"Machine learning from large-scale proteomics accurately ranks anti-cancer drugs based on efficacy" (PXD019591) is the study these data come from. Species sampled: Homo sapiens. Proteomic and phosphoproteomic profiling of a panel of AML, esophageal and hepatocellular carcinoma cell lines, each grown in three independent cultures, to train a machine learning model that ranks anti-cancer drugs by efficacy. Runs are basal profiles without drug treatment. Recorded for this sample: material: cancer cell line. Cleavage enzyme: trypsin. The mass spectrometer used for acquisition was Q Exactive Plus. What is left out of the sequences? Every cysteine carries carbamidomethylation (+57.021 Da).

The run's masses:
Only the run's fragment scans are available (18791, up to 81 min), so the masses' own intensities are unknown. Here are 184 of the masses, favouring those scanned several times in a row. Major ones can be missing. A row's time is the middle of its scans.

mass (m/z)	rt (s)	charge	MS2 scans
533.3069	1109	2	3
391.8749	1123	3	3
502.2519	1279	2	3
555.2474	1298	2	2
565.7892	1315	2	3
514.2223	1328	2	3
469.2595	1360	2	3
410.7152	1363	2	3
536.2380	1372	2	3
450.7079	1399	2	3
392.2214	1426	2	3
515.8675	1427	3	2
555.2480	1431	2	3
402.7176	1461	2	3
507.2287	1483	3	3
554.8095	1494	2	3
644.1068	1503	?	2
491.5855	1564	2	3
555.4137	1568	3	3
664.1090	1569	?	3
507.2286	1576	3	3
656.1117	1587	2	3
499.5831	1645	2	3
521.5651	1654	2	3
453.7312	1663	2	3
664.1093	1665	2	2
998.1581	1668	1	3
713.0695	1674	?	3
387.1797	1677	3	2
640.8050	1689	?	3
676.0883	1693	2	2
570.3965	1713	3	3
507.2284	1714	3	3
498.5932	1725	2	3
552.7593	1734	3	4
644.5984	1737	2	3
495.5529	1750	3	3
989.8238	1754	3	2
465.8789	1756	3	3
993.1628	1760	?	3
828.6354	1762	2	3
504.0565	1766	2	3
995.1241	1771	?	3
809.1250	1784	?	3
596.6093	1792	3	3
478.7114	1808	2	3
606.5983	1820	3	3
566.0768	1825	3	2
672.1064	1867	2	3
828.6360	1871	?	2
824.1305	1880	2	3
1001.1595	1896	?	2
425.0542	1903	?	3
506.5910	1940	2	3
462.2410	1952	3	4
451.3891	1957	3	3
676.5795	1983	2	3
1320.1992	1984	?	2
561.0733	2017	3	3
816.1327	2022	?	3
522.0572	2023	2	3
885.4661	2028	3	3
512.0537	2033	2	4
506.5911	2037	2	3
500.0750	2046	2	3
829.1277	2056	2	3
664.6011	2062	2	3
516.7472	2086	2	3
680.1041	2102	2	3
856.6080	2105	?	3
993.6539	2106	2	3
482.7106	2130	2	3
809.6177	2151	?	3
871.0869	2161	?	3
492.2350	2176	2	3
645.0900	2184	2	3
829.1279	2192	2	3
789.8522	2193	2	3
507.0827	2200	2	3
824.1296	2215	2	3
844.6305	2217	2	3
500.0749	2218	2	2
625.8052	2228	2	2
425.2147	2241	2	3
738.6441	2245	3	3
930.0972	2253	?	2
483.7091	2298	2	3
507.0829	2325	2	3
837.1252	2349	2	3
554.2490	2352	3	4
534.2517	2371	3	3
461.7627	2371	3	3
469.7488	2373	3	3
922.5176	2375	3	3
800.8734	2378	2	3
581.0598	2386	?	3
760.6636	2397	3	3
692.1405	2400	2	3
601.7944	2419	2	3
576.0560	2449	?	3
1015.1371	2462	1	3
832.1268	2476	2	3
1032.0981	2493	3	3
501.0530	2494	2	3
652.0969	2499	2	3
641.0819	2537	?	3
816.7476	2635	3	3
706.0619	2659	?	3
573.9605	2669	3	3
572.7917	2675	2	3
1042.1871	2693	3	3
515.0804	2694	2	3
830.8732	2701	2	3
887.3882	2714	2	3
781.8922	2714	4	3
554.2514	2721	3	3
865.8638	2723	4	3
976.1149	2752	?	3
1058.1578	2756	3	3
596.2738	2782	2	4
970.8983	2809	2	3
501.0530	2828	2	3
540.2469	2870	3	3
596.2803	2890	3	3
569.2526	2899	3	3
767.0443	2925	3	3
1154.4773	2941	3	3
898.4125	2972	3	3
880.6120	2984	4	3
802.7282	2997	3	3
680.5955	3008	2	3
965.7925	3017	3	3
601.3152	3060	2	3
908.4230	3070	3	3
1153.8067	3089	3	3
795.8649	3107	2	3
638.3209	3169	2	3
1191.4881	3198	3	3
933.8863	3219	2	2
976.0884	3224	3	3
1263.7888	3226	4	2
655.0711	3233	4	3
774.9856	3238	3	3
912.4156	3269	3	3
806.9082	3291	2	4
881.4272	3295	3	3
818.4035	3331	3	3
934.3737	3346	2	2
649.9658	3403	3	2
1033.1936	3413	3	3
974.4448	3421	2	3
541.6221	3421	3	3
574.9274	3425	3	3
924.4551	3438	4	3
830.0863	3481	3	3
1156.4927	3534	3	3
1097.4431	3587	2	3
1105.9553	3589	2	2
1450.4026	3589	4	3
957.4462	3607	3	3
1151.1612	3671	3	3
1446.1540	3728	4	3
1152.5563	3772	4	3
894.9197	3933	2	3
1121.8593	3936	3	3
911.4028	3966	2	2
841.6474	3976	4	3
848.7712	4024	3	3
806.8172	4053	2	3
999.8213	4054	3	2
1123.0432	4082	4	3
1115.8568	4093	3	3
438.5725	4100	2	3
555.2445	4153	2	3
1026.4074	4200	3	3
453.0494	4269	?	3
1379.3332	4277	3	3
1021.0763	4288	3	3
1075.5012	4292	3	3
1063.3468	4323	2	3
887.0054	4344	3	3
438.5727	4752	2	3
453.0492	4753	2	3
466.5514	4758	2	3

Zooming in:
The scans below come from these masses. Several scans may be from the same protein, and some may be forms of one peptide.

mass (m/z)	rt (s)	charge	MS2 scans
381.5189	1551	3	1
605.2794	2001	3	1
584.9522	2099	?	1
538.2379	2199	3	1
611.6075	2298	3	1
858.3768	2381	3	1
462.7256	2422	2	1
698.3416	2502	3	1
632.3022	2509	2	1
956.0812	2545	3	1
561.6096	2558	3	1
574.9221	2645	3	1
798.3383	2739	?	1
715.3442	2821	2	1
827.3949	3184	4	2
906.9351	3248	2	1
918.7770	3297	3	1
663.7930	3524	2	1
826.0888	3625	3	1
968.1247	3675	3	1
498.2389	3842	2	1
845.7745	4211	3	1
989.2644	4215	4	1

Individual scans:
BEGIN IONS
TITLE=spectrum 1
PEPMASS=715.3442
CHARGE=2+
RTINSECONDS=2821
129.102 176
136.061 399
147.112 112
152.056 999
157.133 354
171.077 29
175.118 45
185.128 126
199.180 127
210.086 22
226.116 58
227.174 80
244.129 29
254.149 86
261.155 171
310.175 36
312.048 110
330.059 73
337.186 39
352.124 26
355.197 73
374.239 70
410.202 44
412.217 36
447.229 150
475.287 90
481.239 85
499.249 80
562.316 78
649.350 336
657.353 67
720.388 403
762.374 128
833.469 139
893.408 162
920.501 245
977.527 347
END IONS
Rank 1: AIS(+79.97)TGSLASSTLNK, strong, 90%
Protein: Tyrosine-protein phosphatase non-receptor type 13 (PTPN13, Q12923)
Matched peaks:
720.388 y7
157.133 a2
977.527 y10
649.350 y6
920.501 y9
129.102 y1-18
261.155 y2
833.469 y8
185.128 b2
147.112 y1
475.287 y4
254.149 b3-98
499.249 b6-98
562.316 y5
355.197 b4-98
374.239 y3
412.217 b5-98
244.129 y2-17
352.124 b3

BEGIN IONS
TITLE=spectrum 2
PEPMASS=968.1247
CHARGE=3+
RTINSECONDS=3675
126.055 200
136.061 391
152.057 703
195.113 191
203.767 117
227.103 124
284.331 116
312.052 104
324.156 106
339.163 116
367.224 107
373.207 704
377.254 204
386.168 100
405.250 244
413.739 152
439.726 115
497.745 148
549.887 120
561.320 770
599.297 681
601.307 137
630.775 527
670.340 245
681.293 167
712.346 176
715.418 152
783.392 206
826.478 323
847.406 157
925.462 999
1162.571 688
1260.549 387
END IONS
Rank 1: EDSTLALAVGSESPLATPAS(+79.97)PSAAPEPEK, strong, 90%
Protein: Uncharacterized protein KIAA1671 (KIAA1671, Q9BY89)
Matched peaks:
925.462 y9
373.207 y3
1162.571 y12-98
599.297 y5
630.775 y12(2+)
1260.549 y12
670.340 y6
783.392 b8-18
712.346 b7-18
497.745 y10-98(2+)
227.103 internal PE
324.156 internal PEP

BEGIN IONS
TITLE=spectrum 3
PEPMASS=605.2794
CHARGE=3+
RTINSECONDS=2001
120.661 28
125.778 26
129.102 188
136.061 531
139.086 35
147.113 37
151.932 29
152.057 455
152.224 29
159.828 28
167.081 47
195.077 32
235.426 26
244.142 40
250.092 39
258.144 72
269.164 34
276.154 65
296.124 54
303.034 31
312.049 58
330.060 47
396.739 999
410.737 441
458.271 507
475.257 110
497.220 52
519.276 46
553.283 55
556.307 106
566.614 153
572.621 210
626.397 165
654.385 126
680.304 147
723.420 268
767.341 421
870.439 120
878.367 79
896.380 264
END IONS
Rank 1: SRLTPVS(+79.97)PESSSTEEK, very strong, 99%
Protein: Sequestosome-1 (SQSTM1, Q13501)
Matched peaks:
458.271 b4
410.737 b8-98(2+)
767.341 y7
723.420 b7-98
896.380 y8
572.621 precursor-98(3+)
129.102 y1-18
626.397 a6
680.304 y6
654.385 b6
475.257 b9-98(2+)
878.367 y8-18
258.144 y2-18
276.154 y2
497.220 y9(2+)
244.142 b2
147.113 y1
269.164 b5-18(2+)

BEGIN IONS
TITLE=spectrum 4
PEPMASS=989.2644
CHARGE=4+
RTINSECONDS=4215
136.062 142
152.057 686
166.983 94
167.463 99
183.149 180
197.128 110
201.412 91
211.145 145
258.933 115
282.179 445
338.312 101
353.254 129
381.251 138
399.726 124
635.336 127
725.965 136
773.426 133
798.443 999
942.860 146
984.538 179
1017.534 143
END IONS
Rank 1: VPLAPITDPQQLQLS(+79.97)PLKGLSLVDKENT(+79.97)PPALSGTR, very weak, 30%; VPLAPITDPQQLQLS(+79.97)PLKGLS(+79.97)LVDKENTPPALSGTR, very weak, 10%; VPLAPITDPQQLQLSPLKGLS(+79.97)LVDKENT(+79.97)PPALSGTR, very weak, 5%; VPLAPIT(+79.97)DPQQLQLS(+79.97)PLKGLSLVDKENTPPALSGTR, very weak, 5%; something else, weak, 50%
Positional isomers that this scan does not fully resolve.
Protein: Ribonucleoside-diphosphate reductase subunit M2 (RRM2, P31350), if the peptide is right
Matched peaks, taking the likeliest candidate:
798.443 y8
282.179 internal PLA
1017.534 y27(3+)
381.251 b4
353.254 a4
399.726 y8(2+)
197.128 b2

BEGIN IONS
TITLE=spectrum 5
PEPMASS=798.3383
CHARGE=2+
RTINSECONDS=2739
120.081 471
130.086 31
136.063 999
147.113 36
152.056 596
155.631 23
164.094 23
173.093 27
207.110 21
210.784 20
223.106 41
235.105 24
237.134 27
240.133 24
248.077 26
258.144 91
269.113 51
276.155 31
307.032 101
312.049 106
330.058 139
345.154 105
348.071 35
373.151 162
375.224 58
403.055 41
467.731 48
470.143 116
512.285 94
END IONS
Rank 1: (-17.03)-QNFSSQS(+79.97)LEHVEK, weak, 40%; (-17.03)-QNFSS(+79.97)QSLEHVEK, very weak, 30%; (-17.03)-QNFS(+79.97)SQSLEHVEK, very weak, 20%
Positional isomers that this scan does not fully resolve.
Protein: DNA excision repair protein ERCC-6-like (ERCC6L, Q2NKX8)
Matched peaks, taking the likeliest candidate:
120.081 Imm-F
373.151 b3
345.154 a3
512.285 y4
258.144 y2-18
375.224 y3
147.113 y1
130.086 y1-17
276.155 y2

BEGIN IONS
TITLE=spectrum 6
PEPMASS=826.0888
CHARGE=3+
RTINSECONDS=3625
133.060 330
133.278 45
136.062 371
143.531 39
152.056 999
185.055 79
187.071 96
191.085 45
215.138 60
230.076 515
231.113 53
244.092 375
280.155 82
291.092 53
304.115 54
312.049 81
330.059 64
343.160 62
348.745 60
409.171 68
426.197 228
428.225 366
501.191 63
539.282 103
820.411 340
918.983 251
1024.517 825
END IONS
Rank 1: unassigned

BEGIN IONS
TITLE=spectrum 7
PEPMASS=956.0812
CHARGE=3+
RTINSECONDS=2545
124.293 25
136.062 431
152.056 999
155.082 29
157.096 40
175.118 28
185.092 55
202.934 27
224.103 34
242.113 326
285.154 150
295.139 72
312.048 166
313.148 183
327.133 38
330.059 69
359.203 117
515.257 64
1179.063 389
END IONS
Rank 1: SPGAPSAGEAEARPS(+79.97)PSTTPLPDSS(+79.97)PSR, very weak, 20%; SPGAPSAGEAEARPSPSTT(+79.97)PLPDSS(+79.97)PSR, very weak, 15%; something else, moderate, 65%
Positional isomers that this scan does not fully resolve.
Protein: NHS-like protein 1 (NHSL1, Q5SYE7), if the peptide is right
Matched peaks, taking the likeliest candidate:
242.113 b3
313.148 b4
285.154 a4
359.203 y3
295.139 b4-18
515.257 y5-98
185.092 b2
157.096 a2
224.103 b3-18
175.118 y1

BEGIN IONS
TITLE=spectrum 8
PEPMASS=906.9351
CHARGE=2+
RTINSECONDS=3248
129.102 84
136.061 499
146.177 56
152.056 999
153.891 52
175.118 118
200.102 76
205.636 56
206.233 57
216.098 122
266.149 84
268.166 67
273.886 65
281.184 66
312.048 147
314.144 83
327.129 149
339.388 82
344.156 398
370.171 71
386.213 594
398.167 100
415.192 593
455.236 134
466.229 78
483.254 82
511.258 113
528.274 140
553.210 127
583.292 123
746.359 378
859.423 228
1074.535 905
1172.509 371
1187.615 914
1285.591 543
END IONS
Rank 1: TNQAILSQLYQS(+79.97)PNR, very strong, 99%
Protein: ELAV-like protein 2 (ELAVL2, Q12926)
Matched peaks:
1187.615 y10-98
1074.535 y9-98
386.213 y3
415.192 b4
1285.591 y10
344.156 b3
746.359 y6-98
1172.509 y9
327.129 b3-17
528.274 b5
455.236 y4-98
553.210 y4
583.292 y5-98
216.098 b2
175.118 y1
398.167 b4-17
314.144 internal NQA
200.102 internal QA

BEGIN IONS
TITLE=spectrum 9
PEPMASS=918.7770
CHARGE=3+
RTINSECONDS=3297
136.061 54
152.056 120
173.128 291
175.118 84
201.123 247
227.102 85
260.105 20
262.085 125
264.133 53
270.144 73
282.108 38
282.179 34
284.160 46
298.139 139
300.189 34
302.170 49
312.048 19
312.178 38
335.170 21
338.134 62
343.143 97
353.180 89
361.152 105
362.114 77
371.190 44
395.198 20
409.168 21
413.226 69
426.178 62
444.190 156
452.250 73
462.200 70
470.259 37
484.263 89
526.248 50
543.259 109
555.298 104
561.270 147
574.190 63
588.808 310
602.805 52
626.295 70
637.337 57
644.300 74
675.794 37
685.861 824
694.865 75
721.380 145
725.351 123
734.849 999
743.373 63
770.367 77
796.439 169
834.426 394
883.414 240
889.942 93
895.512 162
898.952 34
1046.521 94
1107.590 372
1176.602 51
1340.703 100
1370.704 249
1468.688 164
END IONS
Rank 1: TVTCVTVVEPEAPPS(+79.97)PDVLQAATHR, very strong, 99%
Protein: PHD and RING finger domain-containing protein 1 (PHRF1, Q9P1Y6)
Matched peaks:
734.849 y13(2+)
685.861 y13-98(2+)
834.426 y16-98(2+)
1107.590 y10
588.808 y11-98(2+)
173.128 a2
1370.704 y13-98
201.123 b2
883.414 y16(2+)
796.439 y7
1468.688 y13
895.512 y8
444.190 b4-18
561.270 b5
721.380 y14-98(2+)
298.139 internal PEA
262.085 internal TC
543.259 b5-18
361.152 internal VTC
555.298 y5
343.143 internal VTC-18
484.263 y4
227.102 internal EP
175.118 y1
770.367 y14(2+)
644.300 b6-18
462.200 b4
413.226 y3
574.190 internal PPS(+79.97)PD
743.373 b7-18
637.337 y12-98(2+)
1176.602 y11-98
302.170 b3
284.160 b3-18
312.178 y2
282.179 internal VTV-18
300.189 internal VTV
898.952 y17-98(2+)
260.105 internal CV

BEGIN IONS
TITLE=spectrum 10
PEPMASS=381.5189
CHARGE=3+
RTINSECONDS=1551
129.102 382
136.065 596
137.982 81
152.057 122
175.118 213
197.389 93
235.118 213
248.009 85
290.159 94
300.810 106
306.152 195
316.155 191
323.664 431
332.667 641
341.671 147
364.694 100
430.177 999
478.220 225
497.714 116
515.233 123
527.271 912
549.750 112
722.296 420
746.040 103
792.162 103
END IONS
Rank 1: no peptide assigned

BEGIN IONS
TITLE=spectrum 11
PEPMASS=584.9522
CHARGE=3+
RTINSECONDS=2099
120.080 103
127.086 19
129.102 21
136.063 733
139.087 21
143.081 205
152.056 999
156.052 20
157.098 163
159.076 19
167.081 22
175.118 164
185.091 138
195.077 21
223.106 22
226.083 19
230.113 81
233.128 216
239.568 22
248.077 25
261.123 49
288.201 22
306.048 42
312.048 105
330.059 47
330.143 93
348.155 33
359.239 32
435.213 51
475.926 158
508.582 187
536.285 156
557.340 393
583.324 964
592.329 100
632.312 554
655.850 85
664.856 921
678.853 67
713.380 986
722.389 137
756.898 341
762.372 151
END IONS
Rank 1: AASPYSQRPAS(+79.97)PTAIR, strong, 95%
Protein: Plakophilin-4 (PKP4, Q99569)
Matched peaks:
713.380 y13-98(2+)
583.324 y11-98(2+)
664.856 y12-98(2+)
632.312 y11(2+)
557.340 y5
756.898 y14-98(2+)
233.128 internal PY-28
143.081 b2
508.582 y13(3+)
175.118 y1
157.098 internal SP-28
762.372 y13(2+)
185.091 internal SP
330.143 internal SPY-18
230.113 b3
261.123 internal PY
348.155 internal SPY
359.239 y3
167.081 internal SP-18
288.201 y2
159.076 internal AS

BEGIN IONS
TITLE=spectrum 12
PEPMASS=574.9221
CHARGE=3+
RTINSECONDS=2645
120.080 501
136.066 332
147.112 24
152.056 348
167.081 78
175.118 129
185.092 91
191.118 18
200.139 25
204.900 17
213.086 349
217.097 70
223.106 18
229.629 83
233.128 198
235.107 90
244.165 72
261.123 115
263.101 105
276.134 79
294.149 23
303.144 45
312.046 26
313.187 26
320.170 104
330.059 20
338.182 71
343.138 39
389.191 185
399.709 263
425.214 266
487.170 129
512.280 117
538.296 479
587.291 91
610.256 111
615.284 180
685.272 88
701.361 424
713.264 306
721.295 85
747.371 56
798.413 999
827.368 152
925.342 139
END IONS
Rank 1: YRS(+79.97)PEPDPYLSYR, very strong, 99%
Protein: Dual specificity protein kinase CLK3 (CLK3, P49761)
Matched peaks:
798.413 y6
538.296 y4
701.361 y5
213.086 internal PD
713.264 b5
425.214 y3
399.709 y6(2+)
233.128 internal PY-28
389.191 b3-98
615.284 b5-98
827.368 b7-98
925.342 b7
487.170 b3
175.118 y1
261.123 internal PY
320.170 b2
185.092 internal PD-28
685.272 a5
338.182 y2
303.144 b2-17

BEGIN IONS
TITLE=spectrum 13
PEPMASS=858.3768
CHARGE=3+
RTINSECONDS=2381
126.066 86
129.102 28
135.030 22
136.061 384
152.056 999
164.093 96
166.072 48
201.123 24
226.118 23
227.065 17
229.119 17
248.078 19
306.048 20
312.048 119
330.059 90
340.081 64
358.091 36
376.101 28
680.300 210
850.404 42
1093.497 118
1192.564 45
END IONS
Rank 1: LSS(+79.97)ERPSSDGEGVVENGITTCNGK, very weak, 20%; LSSERPSS(+79.97)DGEGVVENGITTCNGK, very weak, 20%; LSSERPS(+79.97)SDGEGVVENGITTCNGK, very weak, 15%; something else, weak, 45%
Positional isomers that this scan does not fully resolve.
Protein: Actin filament-associated protein 1 (AFAP1, Q8N556), if the peptide is right
Matched peaks, taking the likeliest candidate:
680.300 y6
1093.497 y10
1192.564 y11
850.404 y8
129.102 y1-18
201.123 b2

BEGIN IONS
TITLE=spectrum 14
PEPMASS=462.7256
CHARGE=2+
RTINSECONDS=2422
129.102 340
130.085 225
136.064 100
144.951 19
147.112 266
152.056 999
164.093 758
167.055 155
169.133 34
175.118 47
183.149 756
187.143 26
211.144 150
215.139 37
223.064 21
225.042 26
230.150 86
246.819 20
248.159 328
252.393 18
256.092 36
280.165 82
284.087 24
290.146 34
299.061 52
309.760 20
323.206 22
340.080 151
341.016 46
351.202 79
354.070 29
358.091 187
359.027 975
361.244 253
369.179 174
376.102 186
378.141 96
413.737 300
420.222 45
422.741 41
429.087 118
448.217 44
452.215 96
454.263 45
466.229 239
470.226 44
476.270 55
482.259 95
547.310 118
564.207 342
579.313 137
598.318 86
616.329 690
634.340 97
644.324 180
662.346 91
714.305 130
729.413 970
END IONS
Rank 1: PLS(+79.97)ADLTK, very strong, 99%
Protein: Uncharacterized protein KIAA1671 (KIAA1671, Q9BY89)
Matched peaks:
729.413 y7-98
183.149 a2
616.329 y6-98
564.207 b5
129.102 y1-18
248.159 y2
413.737 precursor-98(2+)
147.112 y1
361.244 y3
466.229 b5-98
130.085 y1-17
211.144 b2
579.313 b6-98
714.305 y6
547.310 y5
378.141 b3
230.150 y2-18
280.165 b3-98
351.202 b4-98
476.270 y4
215.139 internal LT
354.070 internal S(+79.97)AD
187.143 internal LT-28

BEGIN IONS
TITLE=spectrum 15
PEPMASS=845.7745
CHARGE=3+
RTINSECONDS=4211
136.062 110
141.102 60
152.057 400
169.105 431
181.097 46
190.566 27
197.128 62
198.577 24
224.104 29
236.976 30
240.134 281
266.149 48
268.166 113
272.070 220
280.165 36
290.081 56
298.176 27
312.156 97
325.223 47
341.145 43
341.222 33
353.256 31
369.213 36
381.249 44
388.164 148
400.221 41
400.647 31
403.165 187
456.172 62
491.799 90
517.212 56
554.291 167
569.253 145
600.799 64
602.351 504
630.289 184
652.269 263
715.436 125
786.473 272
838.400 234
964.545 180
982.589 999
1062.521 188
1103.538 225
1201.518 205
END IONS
Rank 1: DPAGDISVT(+79.97)PPAPAALPVALPTVASK, moderate, 70%; DPAGDIS(+79.97)VTPPAPAALPVALPTVASK, very weak, 20%
Positional isomers that this scan does not fully resolve.
Protein: InaD-like protein (PATJ, Q8NI35)
Matched peaks, taking the likeliest candidate:
982.589 y10
602.351 y6
240.134 internal APA
786.473 y8
838.400 b9-98
1103.538 b12-98
1201.518 b12
569.253 b6
715.436 y7
268.166 internal PVA
491.799 y10(2+)
456.172 b5
197.128 internal PV
266.149 internal PPA
381.249 internal ALPV
341.145 b4
369.213 internal PTVA
280.165 internal PTV-18
298.176 internal PTV

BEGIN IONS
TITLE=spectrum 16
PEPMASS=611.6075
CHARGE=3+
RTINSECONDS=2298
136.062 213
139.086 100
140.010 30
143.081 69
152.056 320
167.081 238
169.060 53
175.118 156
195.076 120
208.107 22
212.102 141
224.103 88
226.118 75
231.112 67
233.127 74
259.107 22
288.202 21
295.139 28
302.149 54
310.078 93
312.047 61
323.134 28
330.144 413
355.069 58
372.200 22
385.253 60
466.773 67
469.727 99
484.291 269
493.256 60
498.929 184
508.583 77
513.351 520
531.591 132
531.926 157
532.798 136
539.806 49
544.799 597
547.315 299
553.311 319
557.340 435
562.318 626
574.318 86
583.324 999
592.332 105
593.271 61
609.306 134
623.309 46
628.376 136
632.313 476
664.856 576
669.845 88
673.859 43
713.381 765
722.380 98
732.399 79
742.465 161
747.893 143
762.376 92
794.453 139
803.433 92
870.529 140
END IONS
Against scan 11, this peptide measures about 79.97 Da heavier. The peaks in common include scan 11's b2, y1, y2, y5, y11(2+), y13(2+) and y13(3+). Shifted by that mass: scan 11's b3 to 310.078.
Rank 1: AAS(+79.97)PYSQRPAS(+79.97)PTAIR, very strong, 99%
Protein: Plakophilin-4 (PKP4, Q99569)
Matched peaks:
583.324 y11-98(2+)
713.381 y13-98(2+)
664.856 y12-98(2+)
632.313 y11(2+)
557.340 y5
175.118 y1
212.102 b3-98
794.453 y8-98
310.078 b3
762.376 y13(2+)
508.583 y13(3+)
143.081 b2
539.806 y10-98(2+)
623.309 y11-18(2+)
372.200 internal SQR
288.202 y2

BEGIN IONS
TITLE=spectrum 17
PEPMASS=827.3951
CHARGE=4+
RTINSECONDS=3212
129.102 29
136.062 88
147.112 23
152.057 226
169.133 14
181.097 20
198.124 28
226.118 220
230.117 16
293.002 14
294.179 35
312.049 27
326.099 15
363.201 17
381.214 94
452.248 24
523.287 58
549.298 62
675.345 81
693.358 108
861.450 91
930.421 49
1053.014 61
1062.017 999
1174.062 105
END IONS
Rank 1: TQTPPVS(+79.97)PAPQPTEERLPSSPVYEDAASFK, weak, 45%; TQT(+79.97)PPVSPAPQPTEERLPSSPVYEDAASFK, weak, 40%; something else, very weak, 15%
Positional isomers that this scan does not fully resolve.
Protein: Src substrate cortactin (CTTN, Q14247)
Matched peaks, taking the likeliest candidate:
1062.017 y19(2+)
226.118 internal PQ
693.358 b7-98
381.214 y3
861.450 b9-98
1053.014 y19-18(2+)
523.287 y5
930.421 y8
294.179 y2
129.102 y1-18
198.124 internal PQ-28
452.248 y4
147.112 y1
363.201 y3-18
230.117 b2

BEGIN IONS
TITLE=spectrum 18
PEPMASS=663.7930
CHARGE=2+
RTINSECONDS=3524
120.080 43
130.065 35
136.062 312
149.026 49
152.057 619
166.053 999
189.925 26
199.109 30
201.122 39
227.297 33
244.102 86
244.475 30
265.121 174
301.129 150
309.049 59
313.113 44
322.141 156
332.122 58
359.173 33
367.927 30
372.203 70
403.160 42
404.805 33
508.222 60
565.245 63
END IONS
Rank 1: unassigned

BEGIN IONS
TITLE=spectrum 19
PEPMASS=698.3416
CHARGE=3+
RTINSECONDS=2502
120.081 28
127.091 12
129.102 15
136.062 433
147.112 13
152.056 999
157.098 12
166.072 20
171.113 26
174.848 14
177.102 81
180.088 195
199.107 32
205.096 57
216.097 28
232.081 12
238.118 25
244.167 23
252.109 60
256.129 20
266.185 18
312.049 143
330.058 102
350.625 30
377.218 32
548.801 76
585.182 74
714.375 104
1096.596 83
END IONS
Rank 1: NHS(+79.97)PSPPVTPTGAAPSLASPK, moderate, 65%; NHSPS(+79.97)PPVTPTGAAPSLASPK, very weak, 20%; something else, very weak, 15%
Positional isomers that this scan does not fully resolve.
Protein: NHS-like protein 1 (NHSL1, Q5SYE7)
Matched peaks, taking the likeliest candidate:
1096.596 y12
548.801 y12(2+)
585.182 b5-18
252.109 b2
350.625 b6(2+)
244.167 y2
129.102 y1-18
147.112 y1
157.098 y3-18(2+)

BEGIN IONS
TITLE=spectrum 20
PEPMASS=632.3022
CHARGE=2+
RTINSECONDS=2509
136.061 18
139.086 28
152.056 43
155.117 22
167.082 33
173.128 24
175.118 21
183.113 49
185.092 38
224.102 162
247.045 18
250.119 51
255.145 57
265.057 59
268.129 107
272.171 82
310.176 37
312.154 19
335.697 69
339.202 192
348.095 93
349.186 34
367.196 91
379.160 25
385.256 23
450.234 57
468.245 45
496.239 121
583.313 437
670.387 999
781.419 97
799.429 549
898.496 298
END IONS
Rank 1: S(+79.97)PTVEPSTLPR, very strong, 98%
Protein: Uncharacterized protein KIAA1671 (KIAA1671, Q9BY89)
Matched peaks:
670.387 y6
799.429 y7
583.313 precursor-98(2+)
898.496 y8
496.239 b5-98
268.129 b3-98
781.419 y7-18
348.095 b3-18
367.196 b4-98
272.171 y2
335.697 y6(2+)
265.057 b2
255.145 y2-17
185.092 internal PS
167.082 b2-98
385.256 y3
175.118 y1
247.045 b2-18

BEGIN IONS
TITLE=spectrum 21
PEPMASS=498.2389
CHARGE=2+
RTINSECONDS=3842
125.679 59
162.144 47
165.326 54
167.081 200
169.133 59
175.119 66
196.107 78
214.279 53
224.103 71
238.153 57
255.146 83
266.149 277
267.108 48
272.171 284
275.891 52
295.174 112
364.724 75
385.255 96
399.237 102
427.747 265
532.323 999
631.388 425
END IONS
Rank 1: no reliable match

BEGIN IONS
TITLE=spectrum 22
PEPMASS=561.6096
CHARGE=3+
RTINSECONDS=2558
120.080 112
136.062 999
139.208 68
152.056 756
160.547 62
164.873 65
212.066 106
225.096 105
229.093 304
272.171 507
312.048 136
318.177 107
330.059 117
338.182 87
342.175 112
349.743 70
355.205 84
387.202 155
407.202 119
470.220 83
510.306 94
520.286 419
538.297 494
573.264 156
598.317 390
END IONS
Rank 1: HSLSIPPVSS(+79.97)PPEQK, weak, 60%; HSLSIPPVS(+79.97)SPPEQK, very weak, 25%
Positional isomers that this scan does not fully resolve.
Protein: Centriole and centriolar satellite protein OFD1 (OFD1, O75665)
Matched peaks, taking the likeliest candidate:
538.297 b5
520.286 b5-18
598.317 y5
573.264 y10(2+)
407.202 b4-18
318.177 b6(2+)
225.096 b2
510.306 a5
338.182 b3

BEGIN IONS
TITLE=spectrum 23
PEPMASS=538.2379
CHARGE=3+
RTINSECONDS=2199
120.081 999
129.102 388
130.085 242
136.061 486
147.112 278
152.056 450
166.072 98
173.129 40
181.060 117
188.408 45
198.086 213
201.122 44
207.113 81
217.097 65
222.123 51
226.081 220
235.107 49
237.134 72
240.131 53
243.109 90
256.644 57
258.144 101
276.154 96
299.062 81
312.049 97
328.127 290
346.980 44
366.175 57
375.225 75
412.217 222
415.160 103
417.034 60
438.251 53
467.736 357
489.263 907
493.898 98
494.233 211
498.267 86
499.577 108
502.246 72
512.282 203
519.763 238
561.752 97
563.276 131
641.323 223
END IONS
Rank 1: QNFSSQS(+79.97)LEHVEK, strong, 95%; QNFSS(+79.97)QSLEHVEK, very weak, 5%
Positional isomers that this scan does not fully resolve.
Protein: DNA excision repair protein ERCC-6-like (ERCC6L, Q2NKX8)
Matched peaks, taking the likeliest candidate:
120.081 Imm-F
129.102 y1-18
147.112 y1
130.085 y1-17
519.763 y9-98(2+)
641.323 y5
412.217 y7-98(2+)
226.081 b2-17
512.282 y4
563.276 y10-98(2+)
258.144 y2-18
276.154 y2
243.109 b2
375.225 y3
366.175 internal EHV
256.644 y4(2+)

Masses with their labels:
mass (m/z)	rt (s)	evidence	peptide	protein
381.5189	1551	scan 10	unlabelled	-
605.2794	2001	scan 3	SRLTPVS(+79.97)PESSSTEEK	SQSTM1
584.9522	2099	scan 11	AASPYSQRPAS(+79.97)PTAIR	PKP4
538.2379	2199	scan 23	QNFSSQS(+79.97)LEHVEK (site uncertain)	ERCC6L
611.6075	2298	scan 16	AAS(+79.97)PYSQRPAS(+79.97)PTAIR	PKP4
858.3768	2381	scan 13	LSS(+79.97)ERPSSDGEGVVENGITTCNGK (only a guess)	AFAP1, if the peptide is right
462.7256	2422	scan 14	PLS(+79.97)ADLTK	KIAA1671
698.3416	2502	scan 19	NHS(+79.97)PSPPVTPTGAAPSLASPK (site uncertain)	NHSL1
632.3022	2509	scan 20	S(+79.97)PTVEPSTLPR	KIAA1671
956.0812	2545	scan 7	SPGAPSAGEAEARPS(+79.97)PSTTPLPDSS(+79.97)PSR (only a guess)	NHSL1, if the peptide is right
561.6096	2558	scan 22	HSLSIPPVSS(+79.97)PPEQK (site uncertain)	OFD1
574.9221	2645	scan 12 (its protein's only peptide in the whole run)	YRS(+79.97)PEPDPYLSYR	CLK3 (rests on one peptide)
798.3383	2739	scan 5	(-17.03)-QNFSSQS(+79.97)LEHVEK (site uncertain)	ERCC6L
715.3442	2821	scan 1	AIS(+79.97)TGSLASSTLNK	PTPN13
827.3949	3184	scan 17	TQTPPVS(+79.97)PAPQPTEERLPSSPVYEDAASFK (site uncertain)	CTTN
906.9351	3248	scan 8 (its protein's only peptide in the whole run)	TNQAILSQLYQS(+79.97)PNR	ELAVL2 (rests on one peptide)
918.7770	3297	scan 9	TVTCVTVVEPEAPPS(+79.97)PDVLQAATHR	PHRF1
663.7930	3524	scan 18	unlabelled	-
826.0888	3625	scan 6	unlabelled	-
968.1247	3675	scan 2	EDSTLALAVGSESPLATPAS(+79.97)PSAAPEPEK	KIAA1671
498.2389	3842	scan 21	unlabelled	-
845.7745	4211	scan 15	DPAGDISVT(+79.97)PPAPAALPVALPTVASK (site uncertain)	PATJ
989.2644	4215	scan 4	VPLAPITDPQQLQLS(+79.97)PLKGLSLVDKENT(+79.97)PPALSGTR (only a guess)	RRM2, if the peptide is right

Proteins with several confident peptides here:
- Scans 2, 14 and 20: 3 peptides of Uncharacterized protein KIAA1671 (KIAA1671, Q9BY89). These scans cover residues 446-474, 506-513 and 1224-1234 of its 1806 residues.